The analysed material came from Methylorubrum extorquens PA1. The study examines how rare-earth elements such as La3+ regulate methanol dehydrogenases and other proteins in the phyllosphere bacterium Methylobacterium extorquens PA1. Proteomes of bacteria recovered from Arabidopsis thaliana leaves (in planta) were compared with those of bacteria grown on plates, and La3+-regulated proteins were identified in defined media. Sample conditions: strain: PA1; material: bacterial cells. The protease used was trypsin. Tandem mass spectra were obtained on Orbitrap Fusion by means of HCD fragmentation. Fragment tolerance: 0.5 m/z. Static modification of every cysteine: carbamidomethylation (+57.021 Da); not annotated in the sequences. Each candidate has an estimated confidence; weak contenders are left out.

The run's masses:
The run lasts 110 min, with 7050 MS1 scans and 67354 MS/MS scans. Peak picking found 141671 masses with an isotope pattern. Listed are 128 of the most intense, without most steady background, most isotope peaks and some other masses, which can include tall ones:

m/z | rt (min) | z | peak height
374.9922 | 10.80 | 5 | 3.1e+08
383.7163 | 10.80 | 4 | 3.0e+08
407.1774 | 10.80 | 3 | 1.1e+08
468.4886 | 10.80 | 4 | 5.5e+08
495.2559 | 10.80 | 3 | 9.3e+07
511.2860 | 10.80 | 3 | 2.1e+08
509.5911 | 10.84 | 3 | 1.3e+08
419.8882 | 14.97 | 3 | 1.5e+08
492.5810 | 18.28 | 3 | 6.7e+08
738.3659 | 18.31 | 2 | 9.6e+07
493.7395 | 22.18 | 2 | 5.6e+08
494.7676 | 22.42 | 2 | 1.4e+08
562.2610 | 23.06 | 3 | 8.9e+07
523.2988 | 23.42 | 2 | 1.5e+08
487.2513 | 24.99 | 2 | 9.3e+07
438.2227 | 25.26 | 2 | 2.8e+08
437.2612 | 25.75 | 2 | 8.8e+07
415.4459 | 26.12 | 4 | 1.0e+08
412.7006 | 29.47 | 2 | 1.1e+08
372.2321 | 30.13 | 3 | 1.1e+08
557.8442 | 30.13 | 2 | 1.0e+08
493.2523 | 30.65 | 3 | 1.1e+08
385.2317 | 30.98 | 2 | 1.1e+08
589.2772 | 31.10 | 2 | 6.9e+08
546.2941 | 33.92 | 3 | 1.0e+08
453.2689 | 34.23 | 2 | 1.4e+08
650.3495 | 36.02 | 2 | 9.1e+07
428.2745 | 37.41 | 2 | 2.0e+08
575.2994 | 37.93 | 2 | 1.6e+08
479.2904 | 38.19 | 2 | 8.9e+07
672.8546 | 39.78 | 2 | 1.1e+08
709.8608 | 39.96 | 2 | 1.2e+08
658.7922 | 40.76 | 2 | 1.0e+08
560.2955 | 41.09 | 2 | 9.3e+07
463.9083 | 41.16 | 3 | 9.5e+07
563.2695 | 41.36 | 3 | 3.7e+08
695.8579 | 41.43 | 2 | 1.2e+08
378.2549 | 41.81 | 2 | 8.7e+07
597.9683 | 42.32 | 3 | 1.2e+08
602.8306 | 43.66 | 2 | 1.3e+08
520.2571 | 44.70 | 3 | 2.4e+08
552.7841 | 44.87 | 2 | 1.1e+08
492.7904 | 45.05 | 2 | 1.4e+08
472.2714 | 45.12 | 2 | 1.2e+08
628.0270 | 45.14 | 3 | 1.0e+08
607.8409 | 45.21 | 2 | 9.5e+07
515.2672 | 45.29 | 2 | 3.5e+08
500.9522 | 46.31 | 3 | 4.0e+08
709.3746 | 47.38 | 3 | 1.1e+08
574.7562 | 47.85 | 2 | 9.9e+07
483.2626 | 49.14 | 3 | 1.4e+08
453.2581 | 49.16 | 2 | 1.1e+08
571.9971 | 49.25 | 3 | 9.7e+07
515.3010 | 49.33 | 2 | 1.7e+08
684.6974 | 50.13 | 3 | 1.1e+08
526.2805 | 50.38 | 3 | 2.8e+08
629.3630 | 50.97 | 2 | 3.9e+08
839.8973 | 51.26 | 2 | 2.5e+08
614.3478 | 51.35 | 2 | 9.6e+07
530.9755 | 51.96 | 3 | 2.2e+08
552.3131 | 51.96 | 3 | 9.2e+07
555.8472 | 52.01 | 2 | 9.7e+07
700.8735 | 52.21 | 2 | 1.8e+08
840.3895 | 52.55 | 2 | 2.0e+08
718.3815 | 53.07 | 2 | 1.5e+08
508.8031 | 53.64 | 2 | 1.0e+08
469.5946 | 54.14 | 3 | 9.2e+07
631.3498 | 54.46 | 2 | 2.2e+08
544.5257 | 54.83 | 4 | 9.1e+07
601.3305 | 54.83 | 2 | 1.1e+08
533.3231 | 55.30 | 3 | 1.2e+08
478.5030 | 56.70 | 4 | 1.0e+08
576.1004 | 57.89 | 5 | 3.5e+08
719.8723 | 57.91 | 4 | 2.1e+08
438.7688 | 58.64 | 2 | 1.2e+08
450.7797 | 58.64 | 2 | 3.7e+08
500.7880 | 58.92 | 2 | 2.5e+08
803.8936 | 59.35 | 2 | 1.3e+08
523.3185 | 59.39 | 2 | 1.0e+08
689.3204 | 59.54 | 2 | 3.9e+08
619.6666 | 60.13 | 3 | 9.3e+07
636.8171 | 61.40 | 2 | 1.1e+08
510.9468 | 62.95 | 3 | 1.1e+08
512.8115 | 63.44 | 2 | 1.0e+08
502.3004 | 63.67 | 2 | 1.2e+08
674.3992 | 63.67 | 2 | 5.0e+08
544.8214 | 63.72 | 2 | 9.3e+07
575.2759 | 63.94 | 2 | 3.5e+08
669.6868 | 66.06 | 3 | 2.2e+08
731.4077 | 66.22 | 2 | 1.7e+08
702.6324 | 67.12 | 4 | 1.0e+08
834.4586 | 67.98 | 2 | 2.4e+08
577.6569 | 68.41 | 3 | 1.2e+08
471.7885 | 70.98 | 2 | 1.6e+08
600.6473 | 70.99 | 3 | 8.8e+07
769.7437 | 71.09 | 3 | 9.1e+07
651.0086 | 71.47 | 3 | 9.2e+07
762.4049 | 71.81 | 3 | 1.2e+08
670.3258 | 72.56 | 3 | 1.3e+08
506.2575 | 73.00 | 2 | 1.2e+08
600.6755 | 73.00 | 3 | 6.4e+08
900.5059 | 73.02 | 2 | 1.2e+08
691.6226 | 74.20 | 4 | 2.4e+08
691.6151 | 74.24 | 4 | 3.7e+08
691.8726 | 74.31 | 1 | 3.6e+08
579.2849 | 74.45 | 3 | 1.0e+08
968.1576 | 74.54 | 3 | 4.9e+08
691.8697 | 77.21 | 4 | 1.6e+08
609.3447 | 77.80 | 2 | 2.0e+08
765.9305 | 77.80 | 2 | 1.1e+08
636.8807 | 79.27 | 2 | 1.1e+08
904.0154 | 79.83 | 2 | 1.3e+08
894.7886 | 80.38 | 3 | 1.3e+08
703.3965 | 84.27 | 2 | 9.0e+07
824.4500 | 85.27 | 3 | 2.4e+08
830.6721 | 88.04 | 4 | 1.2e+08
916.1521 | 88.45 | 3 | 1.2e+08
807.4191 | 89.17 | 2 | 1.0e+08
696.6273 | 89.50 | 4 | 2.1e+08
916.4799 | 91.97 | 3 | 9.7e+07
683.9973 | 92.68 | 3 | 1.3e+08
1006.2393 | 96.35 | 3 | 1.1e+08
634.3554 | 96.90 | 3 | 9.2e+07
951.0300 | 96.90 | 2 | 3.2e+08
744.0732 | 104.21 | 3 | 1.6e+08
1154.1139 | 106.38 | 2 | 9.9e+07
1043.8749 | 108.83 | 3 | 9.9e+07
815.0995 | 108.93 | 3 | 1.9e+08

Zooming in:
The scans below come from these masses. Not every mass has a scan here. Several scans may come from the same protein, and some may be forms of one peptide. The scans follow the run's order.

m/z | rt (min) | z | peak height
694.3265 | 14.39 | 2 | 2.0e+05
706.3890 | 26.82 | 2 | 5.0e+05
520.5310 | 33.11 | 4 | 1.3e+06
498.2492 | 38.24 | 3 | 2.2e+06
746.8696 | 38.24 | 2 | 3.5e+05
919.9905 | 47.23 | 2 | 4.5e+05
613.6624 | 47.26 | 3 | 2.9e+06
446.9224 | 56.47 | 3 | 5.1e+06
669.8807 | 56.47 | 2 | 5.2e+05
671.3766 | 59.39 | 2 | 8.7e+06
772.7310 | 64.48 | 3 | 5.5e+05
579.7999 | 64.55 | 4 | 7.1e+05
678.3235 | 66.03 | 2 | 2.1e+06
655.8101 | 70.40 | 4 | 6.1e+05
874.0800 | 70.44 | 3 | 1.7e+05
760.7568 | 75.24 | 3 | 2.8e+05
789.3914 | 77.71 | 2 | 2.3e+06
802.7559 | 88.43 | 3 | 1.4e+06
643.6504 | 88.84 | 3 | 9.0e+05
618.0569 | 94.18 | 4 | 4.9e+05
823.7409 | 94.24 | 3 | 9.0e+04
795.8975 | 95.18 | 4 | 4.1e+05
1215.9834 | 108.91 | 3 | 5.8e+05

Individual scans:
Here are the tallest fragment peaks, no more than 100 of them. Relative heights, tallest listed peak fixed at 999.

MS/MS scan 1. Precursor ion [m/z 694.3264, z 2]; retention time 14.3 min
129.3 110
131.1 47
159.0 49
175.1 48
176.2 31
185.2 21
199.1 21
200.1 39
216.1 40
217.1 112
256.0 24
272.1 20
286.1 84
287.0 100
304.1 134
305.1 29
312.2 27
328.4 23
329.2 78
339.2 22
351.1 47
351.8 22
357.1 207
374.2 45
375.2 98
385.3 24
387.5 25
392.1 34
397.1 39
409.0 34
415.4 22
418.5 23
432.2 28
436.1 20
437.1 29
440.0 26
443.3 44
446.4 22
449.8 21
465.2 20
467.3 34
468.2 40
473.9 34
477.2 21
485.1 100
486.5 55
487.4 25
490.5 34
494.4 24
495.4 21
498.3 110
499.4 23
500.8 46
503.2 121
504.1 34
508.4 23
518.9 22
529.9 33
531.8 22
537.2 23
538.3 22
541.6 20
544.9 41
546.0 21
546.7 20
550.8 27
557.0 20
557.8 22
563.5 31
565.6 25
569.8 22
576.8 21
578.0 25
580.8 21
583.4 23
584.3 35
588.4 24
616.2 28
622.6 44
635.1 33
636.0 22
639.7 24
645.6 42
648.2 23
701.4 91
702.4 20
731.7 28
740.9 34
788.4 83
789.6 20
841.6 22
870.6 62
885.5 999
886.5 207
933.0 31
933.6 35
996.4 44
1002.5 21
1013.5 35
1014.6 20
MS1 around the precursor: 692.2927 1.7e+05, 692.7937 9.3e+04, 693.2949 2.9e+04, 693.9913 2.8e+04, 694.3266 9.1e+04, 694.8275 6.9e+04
Annotated peaks: y1+ +R (175.1); y3+ +QE (432.2); y6+ +PTA (701.4); y7+ +S (788.4); y8+ +P (885.5); y9+ +Q (1013.5); b2+ +TD (217.1); b4+ +SA (375.2); y9-H2O++ (498.3); b2-H2O+ (199.1); b3-H2O+ (286.1); b4-H2O+ (357.1); b5-H2O+ (485.1); b3+ or y2+ (304.1); b5+ or y4+ (503.2); y6+ isotope (702.4); y7+ isotope (789.6); y8+ isotope (886.5); y9+ isotope (1014.6)
Potential peptides:
1) TDSAQPSPTAQER (high)
Source protein: Leucine--tRNA ligase (leuS, B7KV50, Methylorubrum extorquens)

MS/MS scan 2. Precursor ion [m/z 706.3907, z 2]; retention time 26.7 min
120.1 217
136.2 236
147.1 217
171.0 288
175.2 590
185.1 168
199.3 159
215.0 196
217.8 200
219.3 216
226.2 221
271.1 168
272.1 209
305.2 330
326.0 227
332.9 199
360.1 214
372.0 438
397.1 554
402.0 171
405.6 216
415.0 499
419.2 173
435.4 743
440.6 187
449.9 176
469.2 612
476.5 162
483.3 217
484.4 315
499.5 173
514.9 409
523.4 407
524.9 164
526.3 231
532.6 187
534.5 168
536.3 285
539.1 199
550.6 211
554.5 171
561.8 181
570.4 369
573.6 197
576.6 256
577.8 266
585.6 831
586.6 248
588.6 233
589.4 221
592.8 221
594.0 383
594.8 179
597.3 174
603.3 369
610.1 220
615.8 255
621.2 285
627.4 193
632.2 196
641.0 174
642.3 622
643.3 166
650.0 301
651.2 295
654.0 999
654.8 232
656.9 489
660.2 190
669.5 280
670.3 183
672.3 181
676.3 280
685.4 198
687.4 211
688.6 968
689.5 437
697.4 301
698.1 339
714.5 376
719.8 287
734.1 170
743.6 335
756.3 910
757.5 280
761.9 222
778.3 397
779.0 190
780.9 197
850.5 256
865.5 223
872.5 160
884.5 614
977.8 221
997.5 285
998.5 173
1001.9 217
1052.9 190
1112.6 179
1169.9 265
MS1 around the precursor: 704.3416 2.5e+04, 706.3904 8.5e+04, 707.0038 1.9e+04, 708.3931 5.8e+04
Annotated peaks: y1+ +K (147.1); y4+ +PGA (372.0); y5+ +P (469.2); y8+ +SEA (756.3); y9+ +K (884.5); y10+ +L (997.5); y10++ (499.5); y12++ +TA (585.6); y13++ +E (650.0); b4+ (415.0); b8+ (872.5); b3-H2O+ (326.0); b4-H2O+ (397.1); a2+ (215.0); precursor-H2O++ (697.4); y8+ isotope (757.5); y10+ isotope (998.5)
Potential peptides:
1) LETALKSEAPPGAK (high)
Source protein: Alpha-2-macroglobulin family protein (KEC54_08140, A0AAX3WL24, Methylorubrum extorquens)

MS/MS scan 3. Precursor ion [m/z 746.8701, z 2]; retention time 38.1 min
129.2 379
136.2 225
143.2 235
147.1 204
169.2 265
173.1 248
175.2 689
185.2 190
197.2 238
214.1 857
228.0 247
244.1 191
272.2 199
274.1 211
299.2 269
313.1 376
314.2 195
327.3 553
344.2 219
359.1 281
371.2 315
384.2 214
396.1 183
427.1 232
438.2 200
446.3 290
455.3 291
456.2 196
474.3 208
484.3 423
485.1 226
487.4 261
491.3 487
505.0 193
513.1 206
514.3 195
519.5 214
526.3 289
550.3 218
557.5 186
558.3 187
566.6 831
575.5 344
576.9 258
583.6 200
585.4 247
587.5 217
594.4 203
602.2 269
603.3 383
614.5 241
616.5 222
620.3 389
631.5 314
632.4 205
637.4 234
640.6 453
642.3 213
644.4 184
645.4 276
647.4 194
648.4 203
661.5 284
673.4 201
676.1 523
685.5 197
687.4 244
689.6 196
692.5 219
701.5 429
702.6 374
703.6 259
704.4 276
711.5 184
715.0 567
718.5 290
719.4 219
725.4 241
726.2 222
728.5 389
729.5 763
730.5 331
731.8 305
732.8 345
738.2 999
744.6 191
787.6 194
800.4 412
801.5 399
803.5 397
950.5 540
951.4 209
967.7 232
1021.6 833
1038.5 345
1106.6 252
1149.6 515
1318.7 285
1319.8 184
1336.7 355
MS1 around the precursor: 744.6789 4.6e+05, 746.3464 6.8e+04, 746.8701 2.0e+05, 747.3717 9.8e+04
Annotated peaks: y1+ +R (175.2); y3+ +CR (491.3); y4+ +E (620.3); y7++ +FAE (484.3); y8+ +A (1038.5); y10++ +LQ (640.6); y11++ +A (676.1); y12++ +A (711.5); b2+ +AA (143.2); b3+ +A (214.1); b4+ +L (327.3); b5+ +Q (455.3); b6+ +A (526.3); b7+ +F (673.4); b12+ (1318.7); y2-H2O+ (313.1); b5-NH3+ (438.2); a4+ (299.2); a7+ (645.4); precursor-H2O++ (738.2); b12+ isotope (1319.8)
Potential peptides:
1) AAALQAFAEECRR (high)
Source protein: Leucine--tRNA ligase (leuS, B7KV50, Methylorubrum extorquens)

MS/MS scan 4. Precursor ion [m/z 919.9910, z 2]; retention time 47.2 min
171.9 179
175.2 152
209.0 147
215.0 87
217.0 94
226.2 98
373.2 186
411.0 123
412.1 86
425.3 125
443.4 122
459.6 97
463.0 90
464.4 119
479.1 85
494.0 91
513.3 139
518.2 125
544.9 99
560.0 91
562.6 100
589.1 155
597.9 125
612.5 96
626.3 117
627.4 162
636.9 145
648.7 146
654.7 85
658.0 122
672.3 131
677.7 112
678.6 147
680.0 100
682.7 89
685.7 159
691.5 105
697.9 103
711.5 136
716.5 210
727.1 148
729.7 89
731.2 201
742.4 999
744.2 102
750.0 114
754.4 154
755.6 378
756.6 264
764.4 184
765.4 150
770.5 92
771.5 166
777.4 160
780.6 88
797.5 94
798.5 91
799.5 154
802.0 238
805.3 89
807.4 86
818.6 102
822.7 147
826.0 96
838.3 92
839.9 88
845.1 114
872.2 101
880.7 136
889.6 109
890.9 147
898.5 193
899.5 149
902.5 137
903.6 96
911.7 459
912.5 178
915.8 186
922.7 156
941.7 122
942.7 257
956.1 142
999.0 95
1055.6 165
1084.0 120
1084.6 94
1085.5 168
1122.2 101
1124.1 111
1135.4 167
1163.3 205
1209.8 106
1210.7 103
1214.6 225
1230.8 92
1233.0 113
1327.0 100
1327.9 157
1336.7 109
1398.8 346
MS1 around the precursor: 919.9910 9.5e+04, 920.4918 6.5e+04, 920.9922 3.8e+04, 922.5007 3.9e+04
Annotated peaks: y1+ +R (175.2); y6+ (627.4); y8+ +LG (797.5); y9+ +T (898.5); y11+ +GE (1084.6); y14++ +RLE (742.4); b6+ (626.3); b7+ +E (755.6); y4-NH3+ (425.3); y5+ or b5+ (513.3)
Potential peptides:
1) AVADRLEGETLGNAPVAR (high)
Source protein: Leucine--tRNA ligase (leuS, B7KV50, Methylorubrum extorquens)

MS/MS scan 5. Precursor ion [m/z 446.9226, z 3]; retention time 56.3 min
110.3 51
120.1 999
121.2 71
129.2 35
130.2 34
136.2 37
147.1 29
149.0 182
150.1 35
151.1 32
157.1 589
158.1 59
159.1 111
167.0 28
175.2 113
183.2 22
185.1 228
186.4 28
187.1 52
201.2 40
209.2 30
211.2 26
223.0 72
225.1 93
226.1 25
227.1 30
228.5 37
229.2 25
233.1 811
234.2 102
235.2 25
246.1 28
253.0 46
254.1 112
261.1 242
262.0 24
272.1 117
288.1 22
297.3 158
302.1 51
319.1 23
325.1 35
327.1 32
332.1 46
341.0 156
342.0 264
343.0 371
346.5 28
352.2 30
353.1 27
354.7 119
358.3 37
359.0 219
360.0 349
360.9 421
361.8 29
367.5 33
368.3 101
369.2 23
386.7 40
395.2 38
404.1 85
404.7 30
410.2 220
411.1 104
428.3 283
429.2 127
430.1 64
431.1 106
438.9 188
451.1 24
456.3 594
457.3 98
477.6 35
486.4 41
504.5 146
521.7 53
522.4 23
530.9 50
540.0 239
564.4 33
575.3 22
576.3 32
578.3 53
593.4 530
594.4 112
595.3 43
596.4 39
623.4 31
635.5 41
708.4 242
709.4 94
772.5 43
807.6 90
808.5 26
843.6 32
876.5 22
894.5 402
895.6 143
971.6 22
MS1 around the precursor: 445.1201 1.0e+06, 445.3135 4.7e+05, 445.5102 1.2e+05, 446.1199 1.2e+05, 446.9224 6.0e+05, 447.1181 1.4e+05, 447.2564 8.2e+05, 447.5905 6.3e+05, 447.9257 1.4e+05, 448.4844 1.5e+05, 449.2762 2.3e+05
Annotated peaks: y1+ +R (175.2); y2+ +A (246.1); y4+ +PL (456.3); y5+ +H (593.4); y5++ (297.3); y6+ +D (708.4); y6++ (354.7); y7+ +V (807.6); y7++ (404.1); y8+ +S (894.5); y9++ +I (504.5); y10++ +A (540.0); b2+ +FL (261.1); y1-H2O+ (157.1); y5-H2O+ (575.3); y5-NH3+ (576.3); y8-H2O++ (438.9); a2+ (233.1); F immonium (120.1); y4+ isotope (457.3); y5+ isotope (594.4); y6+ isotope (709.4); y7+ isotope (808.5); y8+ isotope (895.6)
Potential peptides:
1) FLAISVDHPLAR (high)
Source protein: Leucine--tRNA ligase (leuS, B7KV50, Methylorubrum extorquens)

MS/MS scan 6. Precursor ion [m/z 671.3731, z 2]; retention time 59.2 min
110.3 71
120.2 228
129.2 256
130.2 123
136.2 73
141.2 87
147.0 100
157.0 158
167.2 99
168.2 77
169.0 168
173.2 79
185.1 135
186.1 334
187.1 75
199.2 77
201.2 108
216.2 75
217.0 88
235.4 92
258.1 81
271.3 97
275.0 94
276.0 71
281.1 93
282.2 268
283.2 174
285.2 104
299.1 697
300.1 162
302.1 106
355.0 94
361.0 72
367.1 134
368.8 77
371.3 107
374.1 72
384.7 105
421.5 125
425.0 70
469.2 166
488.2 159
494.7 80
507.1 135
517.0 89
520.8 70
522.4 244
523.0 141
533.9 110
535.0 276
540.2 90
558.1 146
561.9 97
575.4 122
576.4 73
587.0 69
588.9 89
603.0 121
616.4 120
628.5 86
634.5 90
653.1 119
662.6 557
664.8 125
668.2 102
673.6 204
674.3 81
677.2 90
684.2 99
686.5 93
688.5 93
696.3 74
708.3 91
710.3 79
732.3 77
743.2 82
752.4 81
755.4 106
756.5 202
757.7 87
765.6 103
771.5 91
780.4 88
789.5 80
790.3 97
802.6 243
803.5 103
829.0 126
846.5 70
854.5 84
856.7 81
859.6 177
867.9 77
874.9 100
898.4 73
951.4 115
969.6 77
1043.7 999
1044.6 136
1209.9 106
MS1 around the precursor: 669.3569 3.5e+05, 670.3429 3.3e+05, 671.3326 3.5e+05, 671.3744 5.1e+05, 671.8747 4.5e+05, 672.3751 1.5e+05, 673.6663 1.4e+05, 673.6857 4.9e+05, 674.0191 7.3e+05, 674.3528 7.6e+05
Annotated peaks: y1+ +K (147.0); y5+ (616.4); y6+ +G (673.6); y8+ +SV (859.6); y10+ +PS (1043.7); y10++ (522.4); b2+ +QG (186.1); b3+ +L (299.1); b10+ (969.6); y1-H2O+ (129.2); b2-NH3+ (169.0); b3-H2O+ (281.1); b3-NH3+ (282.2); b10-H2O+ (951.4); a3+ (271.3); precursor-H2O++ (662.6); y10+ isotope (1044.6)
Potential peptides:
1) QGLPSSVGENLLK (high)
Source protein: Alpha-2-macroglobulin family protein (KEC54_08140, A0AAX3WL24, Methylorubrum extorquens)

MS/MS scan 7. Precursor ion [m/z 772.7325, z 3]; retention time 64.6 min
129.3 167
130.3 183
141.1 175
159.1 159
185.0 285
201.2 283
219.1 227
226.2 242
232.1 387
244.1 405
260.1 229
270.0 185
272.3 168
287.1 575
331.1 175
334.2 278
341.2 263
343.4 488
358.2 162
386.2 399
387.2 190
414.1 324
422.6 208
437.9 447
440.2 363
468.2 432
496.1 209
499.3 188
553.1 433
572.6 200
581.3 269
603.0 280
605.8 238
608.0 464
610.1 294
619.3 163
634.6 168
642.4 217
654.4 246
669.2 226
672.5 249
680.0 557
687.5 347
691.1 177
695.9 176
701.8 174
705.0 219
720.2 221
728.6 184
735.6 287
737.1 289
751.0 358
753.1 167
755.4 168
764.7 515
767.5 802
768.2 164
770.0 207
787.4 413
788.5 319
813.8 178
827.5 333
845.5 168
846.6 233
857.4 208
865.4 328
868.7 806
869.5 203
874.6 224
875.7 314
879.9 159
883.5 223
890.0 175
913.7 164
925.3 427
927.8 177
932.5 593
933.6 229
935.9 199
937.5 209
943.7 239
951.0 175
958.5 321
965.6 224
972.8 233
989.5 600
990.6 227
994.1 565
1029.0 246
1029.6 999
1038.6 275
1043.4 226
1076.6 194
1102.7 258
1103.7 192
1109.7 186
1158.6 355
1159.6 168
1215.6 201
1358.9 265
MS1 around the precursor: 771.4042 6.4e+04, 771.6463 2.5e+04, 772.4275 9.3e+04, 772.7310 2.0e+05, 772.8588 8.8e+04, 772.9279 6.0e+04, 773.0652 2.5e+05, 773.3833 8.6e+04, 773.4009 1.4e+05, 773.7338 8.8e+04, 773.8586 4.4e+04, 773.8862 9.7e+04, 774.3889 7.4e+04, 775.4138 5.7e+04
Annotated peaks: y9+ (874.6); y9++ (437.9); y10+ +D (989.5); y11+ +L (1102.7); y14+ +ANA (1358.9); y14++ (680.0); y16++ +TL (787.4); y17++ +Y (868.7); y18++ +I (925.3); y20++ +AH (1029.0); b2+ +CV (260.1); b3+ +A (331.1); b4+ +H (468.2); b5+ +I (581.3); b7+ +YT (845.5); b8+ +L (958.5); b11++ +ANA (608.0); y9-NH3+ (857.4); a2+ (232.1); y10+ isotope (990.6); y11+ isotope (1103.7)
Potential peptides:
1) CVAHIYTLANALDEGLRGGASK (high)
Source protein: Leucine--tRNA ligase (leuS, B7KV50, Methylorubrum extorquens)

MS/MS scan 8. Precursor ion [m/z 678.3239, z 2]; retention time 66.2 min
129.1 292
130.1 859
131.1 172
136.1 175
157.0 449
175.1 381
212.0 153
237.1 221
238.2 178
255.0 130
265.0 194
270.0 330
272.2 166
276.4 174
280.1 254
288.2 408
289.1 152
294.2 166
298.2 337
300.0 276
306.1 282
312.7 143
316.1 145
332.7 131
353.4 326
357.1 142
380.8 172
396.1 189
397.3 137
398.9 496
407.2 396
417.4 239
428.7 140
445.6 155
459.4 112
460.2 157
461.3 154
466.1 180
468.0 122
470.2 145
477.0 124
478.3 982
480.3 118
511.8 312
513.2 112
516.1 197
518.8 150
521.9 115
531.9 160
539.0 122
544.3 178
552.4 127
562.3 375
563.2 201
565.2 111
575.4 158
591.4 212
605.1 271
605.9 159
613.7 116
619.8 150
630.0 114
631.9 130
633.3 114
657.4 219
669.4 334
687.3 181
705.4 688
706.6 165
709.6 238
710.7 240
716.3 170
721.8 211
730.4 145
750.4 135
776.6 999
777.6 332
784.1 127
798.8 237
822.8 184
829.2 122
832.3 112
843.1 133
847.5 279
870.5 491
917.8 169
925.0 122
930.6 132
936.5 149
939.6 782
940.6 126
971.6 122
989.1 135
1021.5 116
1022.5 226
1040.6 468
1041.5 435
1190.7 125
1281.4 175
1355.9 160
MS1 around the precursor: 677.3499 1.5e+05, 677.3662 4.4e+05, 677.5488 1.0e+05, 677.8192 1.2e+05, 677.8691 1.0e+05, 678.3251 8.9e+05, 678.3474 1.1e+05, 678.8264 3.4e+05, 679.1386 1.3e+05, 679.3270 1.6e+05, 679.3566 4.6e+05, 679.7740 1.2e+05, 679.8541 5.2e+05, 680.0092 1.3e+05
Annotated peaks: y1+ +R (175.1); y2+ +M (306.1); y3+ +T (407.2); y4+ +A (478.3); y5+ +I (591.4); y6+ +N (705.4); y6++ (353.4); y7+ +A (776.6); y8+ +Y (939.6); y9+ +T (1040.6); b2+ +EW (316.1); b2-H2O+ (298.2); b4-H2O+ (562.3); b5-H2O+ (633.3); a2+ (288.2); y9-H2O+ or a9+ (1022.5); precursor-H2O++ (669.4); Y immonium (136.1); y7+ isotope (777.6); y8+ isotope (940.6)
Potential peptides:
1) EWTYANIATMR (high)
Source protein: Leucine--tRNA ligase (leuS, B7KV50, Methylorubrum extorquens)

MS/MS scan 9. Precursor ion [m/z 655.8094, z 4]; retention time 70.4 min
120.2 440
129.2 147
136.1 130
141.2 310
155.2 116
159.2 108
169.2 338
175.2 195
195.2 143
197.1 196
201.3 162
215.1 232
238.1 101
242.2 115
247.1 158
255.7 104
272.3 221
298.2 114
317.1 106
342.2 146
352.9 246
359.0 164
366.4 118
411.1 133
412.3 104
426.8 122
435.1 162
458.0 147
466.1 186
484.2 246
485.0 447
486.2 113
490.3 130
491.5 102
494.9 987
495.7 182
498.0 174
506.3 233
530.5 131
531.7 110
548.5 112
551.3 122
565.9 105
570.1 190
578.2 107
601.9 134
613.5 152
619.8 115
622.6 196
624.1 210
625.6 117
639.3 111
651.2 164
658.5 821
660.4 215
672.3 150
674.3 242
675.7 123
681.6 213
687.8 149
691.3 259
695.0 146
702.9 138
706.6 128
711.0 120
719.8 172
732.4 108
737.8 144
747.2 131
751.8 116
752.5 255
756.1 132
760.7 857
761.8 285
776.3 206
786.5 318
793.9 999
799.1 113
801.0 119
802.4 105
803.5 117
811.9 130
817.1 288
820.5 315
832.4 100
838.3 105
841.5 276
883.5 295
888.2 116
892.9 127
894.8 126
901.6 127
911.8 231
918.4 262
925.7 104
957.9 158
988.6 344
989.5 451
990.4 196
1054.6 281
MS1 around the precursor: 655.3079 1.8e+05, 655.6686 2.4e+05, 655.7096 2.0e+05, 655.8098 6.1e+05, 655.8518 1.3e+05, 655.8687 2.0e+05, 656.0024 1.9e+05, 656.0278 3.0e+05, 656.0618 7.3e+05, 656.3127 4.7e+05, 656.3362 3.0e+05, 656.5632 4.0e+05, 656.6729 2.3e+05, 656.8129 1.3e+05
Annotated peaks: y1+ +R (175.2); y4+ +AME (506.3); y6+ +NA (691.3); y7+ +E (820.5); y9+ +PA (988.6); y9++ (494.9); b2+ +GH (195.2); b3++ +N (155.2); b14++ (760.7); b15++ +L (817.1); b12++ or b6+ (658.5); F immonium (120.2); W immonium (159.2)
Potential peptides:
1) GHNVLHPMGWDAFGLPAENAAMER (high)
Source protein: Leucine--tRNA ligase (leuS, B7KV50, Methylorubrum extorquens)

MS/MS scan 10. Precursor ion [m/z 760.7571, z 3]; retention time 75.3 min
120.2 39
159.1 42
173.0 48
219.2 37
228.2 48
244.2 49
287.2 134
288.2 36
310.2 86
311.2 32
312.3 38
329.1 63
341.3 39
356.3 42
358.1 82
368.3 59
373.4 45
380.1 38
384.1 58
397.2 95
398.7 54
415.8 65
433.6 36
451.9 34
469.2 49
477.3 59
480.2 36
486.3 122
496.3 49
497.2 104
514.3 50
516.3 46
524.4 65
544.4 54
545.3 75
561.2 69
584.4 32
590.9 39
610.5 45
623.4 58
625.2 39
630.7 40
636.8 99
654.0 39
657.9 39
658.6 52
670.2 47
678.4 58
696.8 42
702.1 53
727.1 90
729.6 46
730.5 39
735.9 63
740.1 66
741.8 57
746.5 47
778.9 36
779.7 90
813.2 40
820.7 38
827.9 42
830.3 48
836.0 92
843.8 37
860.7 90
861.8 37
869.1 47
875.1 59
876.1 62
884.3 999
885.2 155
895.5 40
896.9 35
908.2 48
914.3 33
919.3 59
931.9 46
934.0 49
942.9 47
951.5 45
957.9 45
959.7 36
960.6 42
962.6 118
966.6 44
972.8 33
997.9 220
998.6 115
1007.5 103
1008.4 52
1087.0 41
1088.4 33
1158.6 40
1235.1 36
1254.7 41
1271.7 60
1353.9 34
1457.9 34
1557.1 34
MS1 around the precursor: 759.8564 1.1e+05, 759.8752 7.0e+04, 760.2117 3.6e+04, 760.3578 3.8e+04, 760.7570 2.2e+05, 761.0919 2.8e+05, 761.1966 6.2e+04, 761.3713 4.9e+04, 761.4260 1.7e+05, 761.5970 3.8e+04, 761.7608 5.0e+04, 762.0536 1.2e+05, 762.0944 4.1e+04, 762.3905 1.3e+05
Annotated peaks: y4+ (516.3); y11+ (1271.7); y11++ (636.8); y13+ +SV (1457.9); y13++ (729.6); y14++ +V (778.9); y16++ +PL (884.3); y19++ +AGV (997.9); y21+++ +GQ (727.1); b2+ +TG (159.1); b3+ +Q (287.2); b4+ +A (358.1); b6+ +GV (514.3); b5-H2O+ (397.2); b6-NH3+ (497.2); y8++ or a6+ (486.3)
Potential peptides:
1) TGQAGVPLVSVNADKLDVEVLR (high)
Source protein: Alpha-2-macroglobulin family protein (KEC54_08140, A0AAX3WL24, Methylorubrum extorquens)

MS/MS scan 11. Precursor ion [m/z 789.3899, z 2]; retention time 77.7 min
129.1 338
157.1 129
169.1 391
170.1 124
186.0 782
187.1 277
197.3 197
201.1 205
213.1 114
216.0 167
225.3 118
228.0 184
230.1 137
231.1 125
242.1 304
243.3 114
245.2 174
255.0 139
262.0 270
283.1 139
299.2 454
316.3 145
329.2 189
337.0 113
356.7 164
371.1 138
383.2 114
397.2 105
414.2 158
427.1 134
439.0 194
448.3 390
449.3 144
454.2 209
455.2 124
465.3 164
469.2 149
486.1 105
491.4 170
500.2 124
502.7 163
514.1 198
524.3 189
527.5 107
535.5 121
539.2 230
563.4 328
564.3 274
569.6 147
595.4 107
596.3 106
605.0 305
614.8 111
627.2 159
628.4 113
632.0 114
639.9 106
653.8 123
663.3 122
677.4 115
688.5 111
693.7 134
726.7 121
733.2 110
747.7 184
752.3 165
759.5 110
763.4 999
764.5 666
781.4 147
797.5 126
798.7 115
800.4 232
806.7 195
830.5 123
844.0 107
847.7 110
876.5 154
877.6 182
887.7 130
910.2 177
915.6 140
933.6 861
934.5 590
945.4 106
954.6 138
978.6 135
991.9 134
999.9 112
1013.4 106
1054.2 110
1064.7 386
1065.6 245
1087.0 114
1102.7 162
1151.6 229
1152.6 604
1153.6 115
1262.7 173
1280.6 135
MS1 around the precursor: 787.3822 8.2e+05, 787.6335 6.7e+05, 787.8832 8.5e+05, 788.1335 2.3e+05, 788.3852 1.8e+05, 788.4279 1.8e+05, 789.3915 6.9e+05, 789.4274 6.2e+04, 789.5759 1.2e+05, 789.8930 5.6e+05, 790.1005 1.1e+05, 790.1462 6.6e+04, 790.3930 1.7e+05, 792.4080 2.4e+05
Annotated peaks: y2+ +SR (262.0); y3+ +W (448.3); y4+ +D (563.4); y6+ +SL (763.4); y7+ +L (876.5); y7++ (439.0); y8+ +G (933.6); y9+ +M (1064.7); y10+ +S (1151.6); b2+ +GQ (186.0); b3+ +L (299.2); b4+ +Q (427.1); y1-H2O+ (157.1); y2-NH3+ (245.2); b2-NH3+ (169.1); b6-H2O+ (627.2); b8-H2O+ (797.5); y3+ isotope (449.3); y8+ isotope (934.5); y9+ isotope (1065.6)
Potential peptides:
1) GQLQSMGLSLDWSR (high)
Source protein: Leucine--tRNA ligase (leuS, B7KV50, Methylorubrum extorquens)

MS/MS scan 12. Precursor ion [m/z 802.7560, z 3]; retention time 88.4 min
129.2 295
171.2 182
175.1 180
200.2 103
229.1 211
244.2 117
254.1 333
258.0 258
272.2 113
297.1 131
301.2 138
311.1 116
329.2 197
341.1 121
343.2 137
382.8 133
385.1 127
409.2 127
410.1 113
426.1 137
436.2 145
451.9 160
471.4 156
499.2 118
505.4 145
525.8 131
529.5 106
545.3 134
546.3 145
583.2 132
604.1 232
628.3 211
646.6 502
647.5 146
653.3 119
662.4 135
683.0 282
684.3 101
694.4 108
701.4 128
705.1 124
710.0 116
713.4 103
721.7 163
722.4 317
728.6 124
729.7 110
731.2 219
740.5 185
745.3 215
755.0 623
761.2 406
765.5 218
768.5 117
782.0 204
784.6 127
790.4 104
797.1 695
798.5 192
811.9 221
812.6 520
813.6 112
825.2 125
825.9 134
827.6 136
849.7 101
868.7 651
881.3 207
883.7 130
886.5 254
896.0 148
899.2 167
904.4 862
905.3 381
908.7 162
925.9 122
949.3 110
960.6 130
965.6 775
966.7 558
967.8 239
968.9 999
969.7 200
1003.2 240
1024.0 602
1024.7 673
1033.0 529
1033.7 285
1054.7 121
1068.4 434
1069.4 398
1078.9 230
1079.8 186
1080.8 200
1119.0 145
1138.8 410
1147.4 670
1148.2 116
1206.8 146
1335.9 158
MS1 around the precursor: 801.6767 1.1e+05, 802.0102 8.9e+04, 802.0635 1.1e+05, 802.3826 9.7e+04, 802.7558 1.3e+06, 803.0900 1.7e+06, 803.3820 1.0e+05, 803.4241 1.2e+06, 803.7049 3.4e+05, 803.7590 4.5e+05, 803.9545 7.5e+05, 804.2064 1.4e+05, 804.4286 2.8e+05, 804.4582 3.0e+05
Annotated peaks: y1+ +R (175.1); y5+ (545.3); y6+ +T (646.6); y7+ +D (761.2); y8+ +F (908.7); y9+ +G (965.6); y11+ +KL (1206.8); y11++ (604.1); y12+ +E (1335.9); y16++ (868.7); y17++ +A (904.4); y18++ +E (968.9); y19++ +Q (1033.0); y20++ +A (1068.4); y21++ +T (1119.0); y22++ +G (1147.4); b2+ +IG (171.2); b3+ +T (272.2); b4+ +A (343.2); b5+ +Q (471.4); b8+ +EAI (784.6); b14++ (721.7); b17++ +GFD (881.3); b7-H2O+ (653.3); a3+ (244.2); precursor-H2O+++ (797.1); y6+ isotope (647.5); y9+ isotope (966.7)
Potential peptides:
1) IGTAQEAIDTAEKLGFDTGLTVR (high)
Source protein: Leucine--tRNA ligase (leuS, B7KV50, Methylorubrum extorquens)

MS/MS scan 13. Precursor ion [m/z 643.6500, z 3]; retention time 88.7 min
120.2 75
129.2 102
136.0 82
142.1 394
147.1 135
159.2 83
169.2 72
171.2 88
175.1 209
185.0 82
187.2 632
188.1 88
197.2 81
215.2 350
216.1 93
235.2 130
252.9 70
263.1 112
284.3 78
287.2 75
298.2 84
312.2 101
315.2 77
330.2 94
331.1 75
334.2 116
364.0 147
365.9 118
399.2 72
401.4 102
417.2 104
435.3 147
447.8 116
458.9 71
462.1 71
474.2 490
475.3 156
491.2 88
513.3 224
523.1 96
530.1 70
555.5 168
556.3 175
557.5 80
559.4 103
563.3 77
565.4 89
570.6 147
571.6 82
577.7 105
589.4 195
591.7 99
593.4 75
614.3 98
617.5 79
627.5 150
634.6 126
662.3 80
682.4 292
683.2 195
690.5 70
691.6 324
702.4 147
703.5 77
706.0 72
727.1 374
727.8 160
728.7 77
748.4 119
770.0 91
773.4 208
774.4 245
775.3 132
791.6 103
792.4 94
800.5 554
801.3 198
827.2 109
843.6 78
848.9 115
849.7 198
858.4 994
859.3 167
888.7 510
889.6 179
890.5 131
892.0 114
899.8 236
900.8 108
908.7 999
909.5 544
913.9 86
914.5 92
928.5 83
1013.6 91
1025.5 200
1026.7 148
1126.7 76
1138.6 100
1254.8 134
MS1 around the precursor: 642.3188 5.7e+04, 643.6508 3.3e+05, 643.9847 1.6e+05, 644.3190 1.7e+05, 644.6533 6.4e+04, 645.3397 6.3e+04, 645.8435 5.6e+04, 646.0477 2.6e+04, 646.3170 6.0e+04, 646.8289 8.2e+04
Annotated peaks: y1+ +R (175.1); y3+ +LE (417.2); y4+ +G (474.2); y5+ +D (589.4); y6+ +L (702.4); y7+ +A (773.4); y9+ +HD (1025.5); y9++ (513.3); y10+ +L (1138.6); y11++ +D (627.5); y12++ +Q (691.6); y13++ +A (727.1); y14++ +F (800.5); y15++ +D (858.4); y16++ +T (908.7); b2+ +IT (215.2); b3+ +D (330.2); b11++ (614.3); y2-NH3+ (287.2); b2-H2O+ (197.2); b3-H2O+ (312.2); b7-NH3+ (774.4); a2+ (187.2); F immonium (120.2); y4+ isotope (475.3); y6+ isotope (703.5); b7-NH3+ isotope (775.3); y9+ isotope (1026.7)
Potential peptides:
1) ITDFAQDLHDALDGLER (high)
Source protein: Leucine--tRNA ligase (leuS, B7KV50, Methylorubrum extorquens)

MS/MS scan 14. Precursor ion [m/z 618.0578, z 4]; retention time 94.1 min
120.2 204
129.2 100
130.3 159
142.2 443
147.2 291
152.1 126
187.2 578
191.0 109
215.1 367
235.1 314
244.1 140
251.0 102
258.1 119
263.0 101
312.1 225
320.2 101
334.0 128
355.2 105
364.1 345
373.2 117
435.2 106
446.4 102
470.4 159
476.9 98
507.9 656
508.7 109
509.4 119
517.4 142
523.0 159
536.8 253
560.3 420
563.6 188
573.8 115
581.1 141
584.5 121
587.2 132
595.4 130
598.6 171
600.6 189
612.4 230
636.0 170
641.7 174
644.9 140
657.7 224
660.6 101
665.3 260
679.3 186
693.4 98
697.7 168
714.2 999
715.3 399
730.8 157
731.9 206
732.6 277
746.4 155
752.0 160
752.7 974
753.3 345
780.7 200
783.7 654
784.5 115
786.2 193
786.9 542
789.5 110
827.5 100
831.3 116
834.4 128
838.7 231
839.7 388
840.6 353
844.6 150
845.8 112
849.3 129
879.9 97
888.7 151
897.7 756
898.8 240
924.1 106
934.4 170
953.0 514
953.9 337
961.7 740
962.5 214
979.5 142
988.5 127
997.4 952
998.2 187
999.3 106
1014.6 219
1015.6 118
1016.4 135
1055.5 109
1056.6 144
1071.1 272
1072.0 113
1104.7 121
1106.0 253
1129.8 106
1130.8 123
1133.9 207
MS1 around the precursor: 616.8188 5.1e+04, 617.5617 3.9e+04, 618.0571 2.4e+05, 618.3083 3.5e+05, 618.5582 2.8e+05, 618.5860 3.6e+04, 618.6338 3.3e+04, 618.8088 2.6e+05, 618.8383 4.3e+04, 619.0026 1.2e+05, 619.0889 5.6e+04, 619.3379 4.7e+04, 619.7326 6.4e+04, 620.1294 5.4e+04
Relative to scan 13, the neutral mass is about 540.27 Da heavier. Recurring here: scan 13's b2+. Moved by the same mass, divided by the ion's charge: scan 13's y4+ to 1014.6 (y8+ here), y9++ to 783.7 (y13++ here), y11++ to 897.7 (y15++ here), y12++ to 961.7 (y16++ here), y13++ to 997.4 (y17++ here).
Annotated peaks: y1+ +K (147.2); y3+ +PE (373.2); y6+ +ERW (844.6); y8+ +GL (1014.6); y8++ (507.9); y11++ +ALD (657.7); y13++ +HD (783.7); y14++ +L (839.7); y14+++ (560.3); y15++ +D (897.7); y16++ +Q (961.7); y17++ +A (997.4); y18+++ +F (714.2); y19+++ +D (752.7); b2+ +IT (215.1); y2-H2O+ (258.1); y3-H2O+ (355.2); b3-H2O+ (312.1); a2+ or y3++ (187.2); F immonium (120.2); y8+ isotope (1015.6)
Potential peptides:
1) ITDFAQDLHDALDGLERWPEK (high)
Source protein: Leucine--tRNA ligase (leuS, B7KV50, Methylorubrum extorquens)

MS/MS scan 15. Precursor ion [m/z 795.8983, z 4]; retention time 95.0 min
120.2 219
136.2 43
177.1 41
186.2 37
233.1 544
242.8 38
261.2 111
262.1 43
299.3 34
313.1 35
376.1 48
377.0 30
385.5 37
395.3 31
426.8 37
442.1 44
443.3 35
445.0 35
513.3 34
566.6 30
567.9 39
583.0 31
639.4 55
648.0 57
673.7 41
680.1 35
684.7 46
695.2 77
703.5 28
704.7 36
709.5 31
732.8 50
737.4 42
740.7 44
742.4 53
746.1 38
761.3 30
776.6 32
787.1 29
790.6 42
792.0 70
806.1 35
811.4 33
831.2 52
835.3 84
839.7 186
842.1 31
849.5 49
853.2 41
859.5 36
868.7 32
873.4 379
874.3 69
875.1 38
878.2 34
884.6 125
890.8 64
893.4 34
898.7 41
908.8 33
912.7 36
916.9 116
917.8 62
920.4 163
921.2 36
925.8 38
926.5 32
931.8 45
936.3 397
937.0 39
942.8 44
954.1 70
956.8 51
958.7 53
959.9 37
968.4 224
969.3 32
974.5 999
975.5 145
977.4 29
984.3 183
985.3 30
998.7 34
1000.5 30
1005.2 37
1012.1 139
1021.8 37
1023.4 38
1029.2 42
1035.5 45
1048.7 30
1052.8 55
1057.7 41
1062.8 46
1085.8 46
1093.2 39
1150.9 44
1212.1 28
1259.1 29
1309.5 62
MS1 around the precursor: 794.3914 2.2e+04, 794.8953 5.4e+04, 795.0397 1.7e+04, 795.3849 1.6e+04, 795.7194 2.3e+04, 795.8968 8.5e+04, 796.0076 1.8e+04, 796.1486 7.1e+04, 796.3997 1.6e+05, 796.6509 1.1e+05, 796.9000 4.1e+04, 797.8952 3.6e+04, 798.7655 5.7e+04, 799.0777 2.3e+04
Annotated peaks: y5+ (513.3); y16++ (835.3); y17++ +V (884.6); y18++ +A (920.4); y21++ +AFK (1093.2); y24+++ +TDD (839.7); y25+++ +T (873.4); y26+++ +M (916.9); y27+++ +G (936.3); y28+++ +D (974.5); y29+++ +L (1012.1); b2+ +FL (261.2); b3+ +D (376.1); a2+ (233.1); a9+ or y28-H2O+++ (968.4); y19++ or b18++ (984.3); F immonium (120.2)
Potential peptides:
1) FLDGMTTDDAFKAVADRLEGETLGNAPVAR (high)
Source protein: Leucine--tRNA ligase (leuS, B7KV50, Methylorubrum extorquens)

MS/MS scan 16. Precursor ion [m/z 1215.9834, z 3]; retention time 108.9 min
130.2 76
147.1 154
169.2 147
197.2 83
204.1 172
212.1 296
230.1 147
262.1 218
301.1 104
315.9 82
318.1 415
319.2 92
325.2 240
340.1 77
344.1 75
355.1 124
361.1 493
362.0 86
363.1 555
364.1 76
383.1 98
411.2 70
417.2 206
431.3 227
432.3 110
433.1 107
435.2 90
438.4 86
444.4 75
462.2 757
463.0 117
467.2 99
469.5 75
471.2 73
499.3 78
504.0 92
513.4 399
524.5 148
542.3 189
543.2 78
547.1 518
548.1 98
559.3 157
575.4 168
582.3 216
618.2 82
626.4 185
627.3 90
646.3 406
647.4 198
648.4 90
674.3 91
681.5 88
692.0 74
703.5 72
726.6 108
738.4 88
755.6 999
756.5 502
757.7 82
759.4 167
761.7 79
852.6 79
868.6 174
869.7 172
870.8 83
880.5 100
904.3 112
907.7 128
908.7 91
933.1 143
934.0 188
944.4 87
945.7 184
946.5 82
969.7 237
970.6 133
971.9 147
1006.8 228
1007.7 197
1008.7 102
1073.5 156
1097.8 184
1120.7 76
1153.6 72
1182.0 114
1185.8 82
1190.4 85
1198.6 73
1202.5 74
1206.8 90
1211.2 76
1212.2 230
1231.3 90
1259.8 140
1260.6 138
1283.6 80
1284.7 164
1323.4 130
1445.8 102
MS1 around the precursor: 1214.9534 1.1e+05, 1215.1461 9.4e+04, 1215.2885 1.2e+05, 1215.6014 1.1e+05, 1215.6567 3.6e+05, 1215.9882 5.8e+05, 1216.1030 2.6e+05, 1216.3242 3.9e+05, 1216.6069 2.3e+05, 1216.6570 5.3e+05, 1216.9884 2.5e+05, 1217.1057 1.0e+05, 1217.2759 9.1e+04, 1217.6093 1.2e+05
Annotated peaks: y1+ +K (147.1); y3+ +N[+0.9840]G (319.2); y7+ (756.5); b6+ (513.4); b7+ +L (626.4); b12+ (1097.8); b13+ +W (1283.6); b19++ (933.1); b28++ (1445.8); y1-NH3+ (130.2); y8-NH3+ (852.6); b5-H2O+ (438.4); b7+ isotope (627.3); y7+ isotope (757.7)
Potential peptides:
1) VLGGEGLVAETAWPVADQALLVEDEITLPVQIN[+0.9840]GK (low)
2) VLGGEGLVAETAWPVADQALLVEDEITLPVQ[+0.9840]INGK (very low)
3) VLGGEGLVAETAWPVADQALLVEDEITLPVQINGK isolated at M+1 (very low)
The extra dalton could be deamidation or an isotope peak.
Source protein: Leucine--tRNA ligase (leuS, B7KV50, Methylorubrum extorquens)

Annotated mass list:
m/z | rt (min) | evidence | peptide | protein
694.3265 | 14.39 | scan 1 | TDSAQPSPTAQER | leuS
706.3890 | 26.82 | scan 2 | LETALKSEAPPGAK | Alpha-2-macroglobulin family protein (A0AAX3WL24)
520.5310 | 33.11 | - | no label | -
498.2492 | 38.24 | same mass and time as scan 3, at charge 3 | AAALQAFAEECRR | leuS
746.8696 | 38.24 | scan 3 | AAALQAFAEECRR | leuS
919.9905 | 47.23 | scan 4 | AVADRLEGETLGNAPVAR | leuS
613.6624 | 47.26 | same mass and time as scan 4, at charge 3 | AVADRLEGETLGNAPVAR | leuS
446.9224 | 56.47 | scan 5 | FLAISVDHPLAR | leuS
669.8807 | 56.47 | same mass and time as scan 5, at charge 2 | FLAISVDHPLAR | leuS
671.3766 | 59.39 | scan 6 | QGLPSSVGENLLK | Alpha-2-macroglobulin family protein (A0AAX3WL24)
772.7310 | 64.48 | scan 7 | CVAHIYTLANALDEGLRGGASK | leuS
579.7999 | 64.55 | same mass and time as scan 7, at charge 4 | CVAHIYTLANALDEGLRGGASK | leuS
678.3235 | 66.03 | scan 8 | EWTYANIATMR | leuS
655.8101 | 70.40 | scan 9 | GHNVLHPMGWDAFGLPAENAAMER | leuS
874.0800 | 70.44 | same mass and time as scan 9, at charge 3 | GHNVLHPMGWDAFGLPAENAAMER | leuS
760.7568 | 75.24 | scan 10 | TGQAGVPLVSVNADKLDVEVLR | Alpha-2-macroglobulin family protein (A0AAX3WL24)
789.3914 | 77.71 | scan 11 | GQLQSMGLSLDWSR | leuS
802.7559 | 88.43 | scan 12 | IGTAQEAIDTAEKLGFDTGLTVR | leuS
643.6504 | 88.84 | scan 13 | ITDFAQDLHDALDGLER | leuS
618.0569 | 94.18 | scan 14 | ITDFAQDLHDALDGLERWPEK | leuS
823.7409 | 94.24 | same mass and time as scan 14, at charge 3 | ITDFAQDLHDALDGLERWPEK | leuS
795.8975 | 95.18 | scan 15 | FLDGMTTDDAFKAVADRLEGETLGNAPVAR | leuS
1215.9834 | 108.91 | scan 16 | VLGGEGLVAETAWPVADQALLVEDEITLPVQIN[+0.9840]GK (uncertain) | leuS

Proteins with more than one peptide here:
- Scans 1, 3, 4, 5, 7, 8, 9, 11, 12, 13, 14, 15 and 16: 13 peptides of Leucine--tRNA ligase (leuS, B7KV50, Methylorubrum extorquens). These scans cover residues 2-14, 84-107, 113-137, 209-229, 275-286, 295-330, 409-438, 742-763 and 791-825 of its 875 residues.
- Scans 2, 6 and 10: 3 peptides of Alpha-2-macroglobulin family protein (KEC54_08140, A0AAX3WL24, Methylorubrum extorquens). These scans cover residues 58-71, 275-287 and 314-335 of its 1768 residues.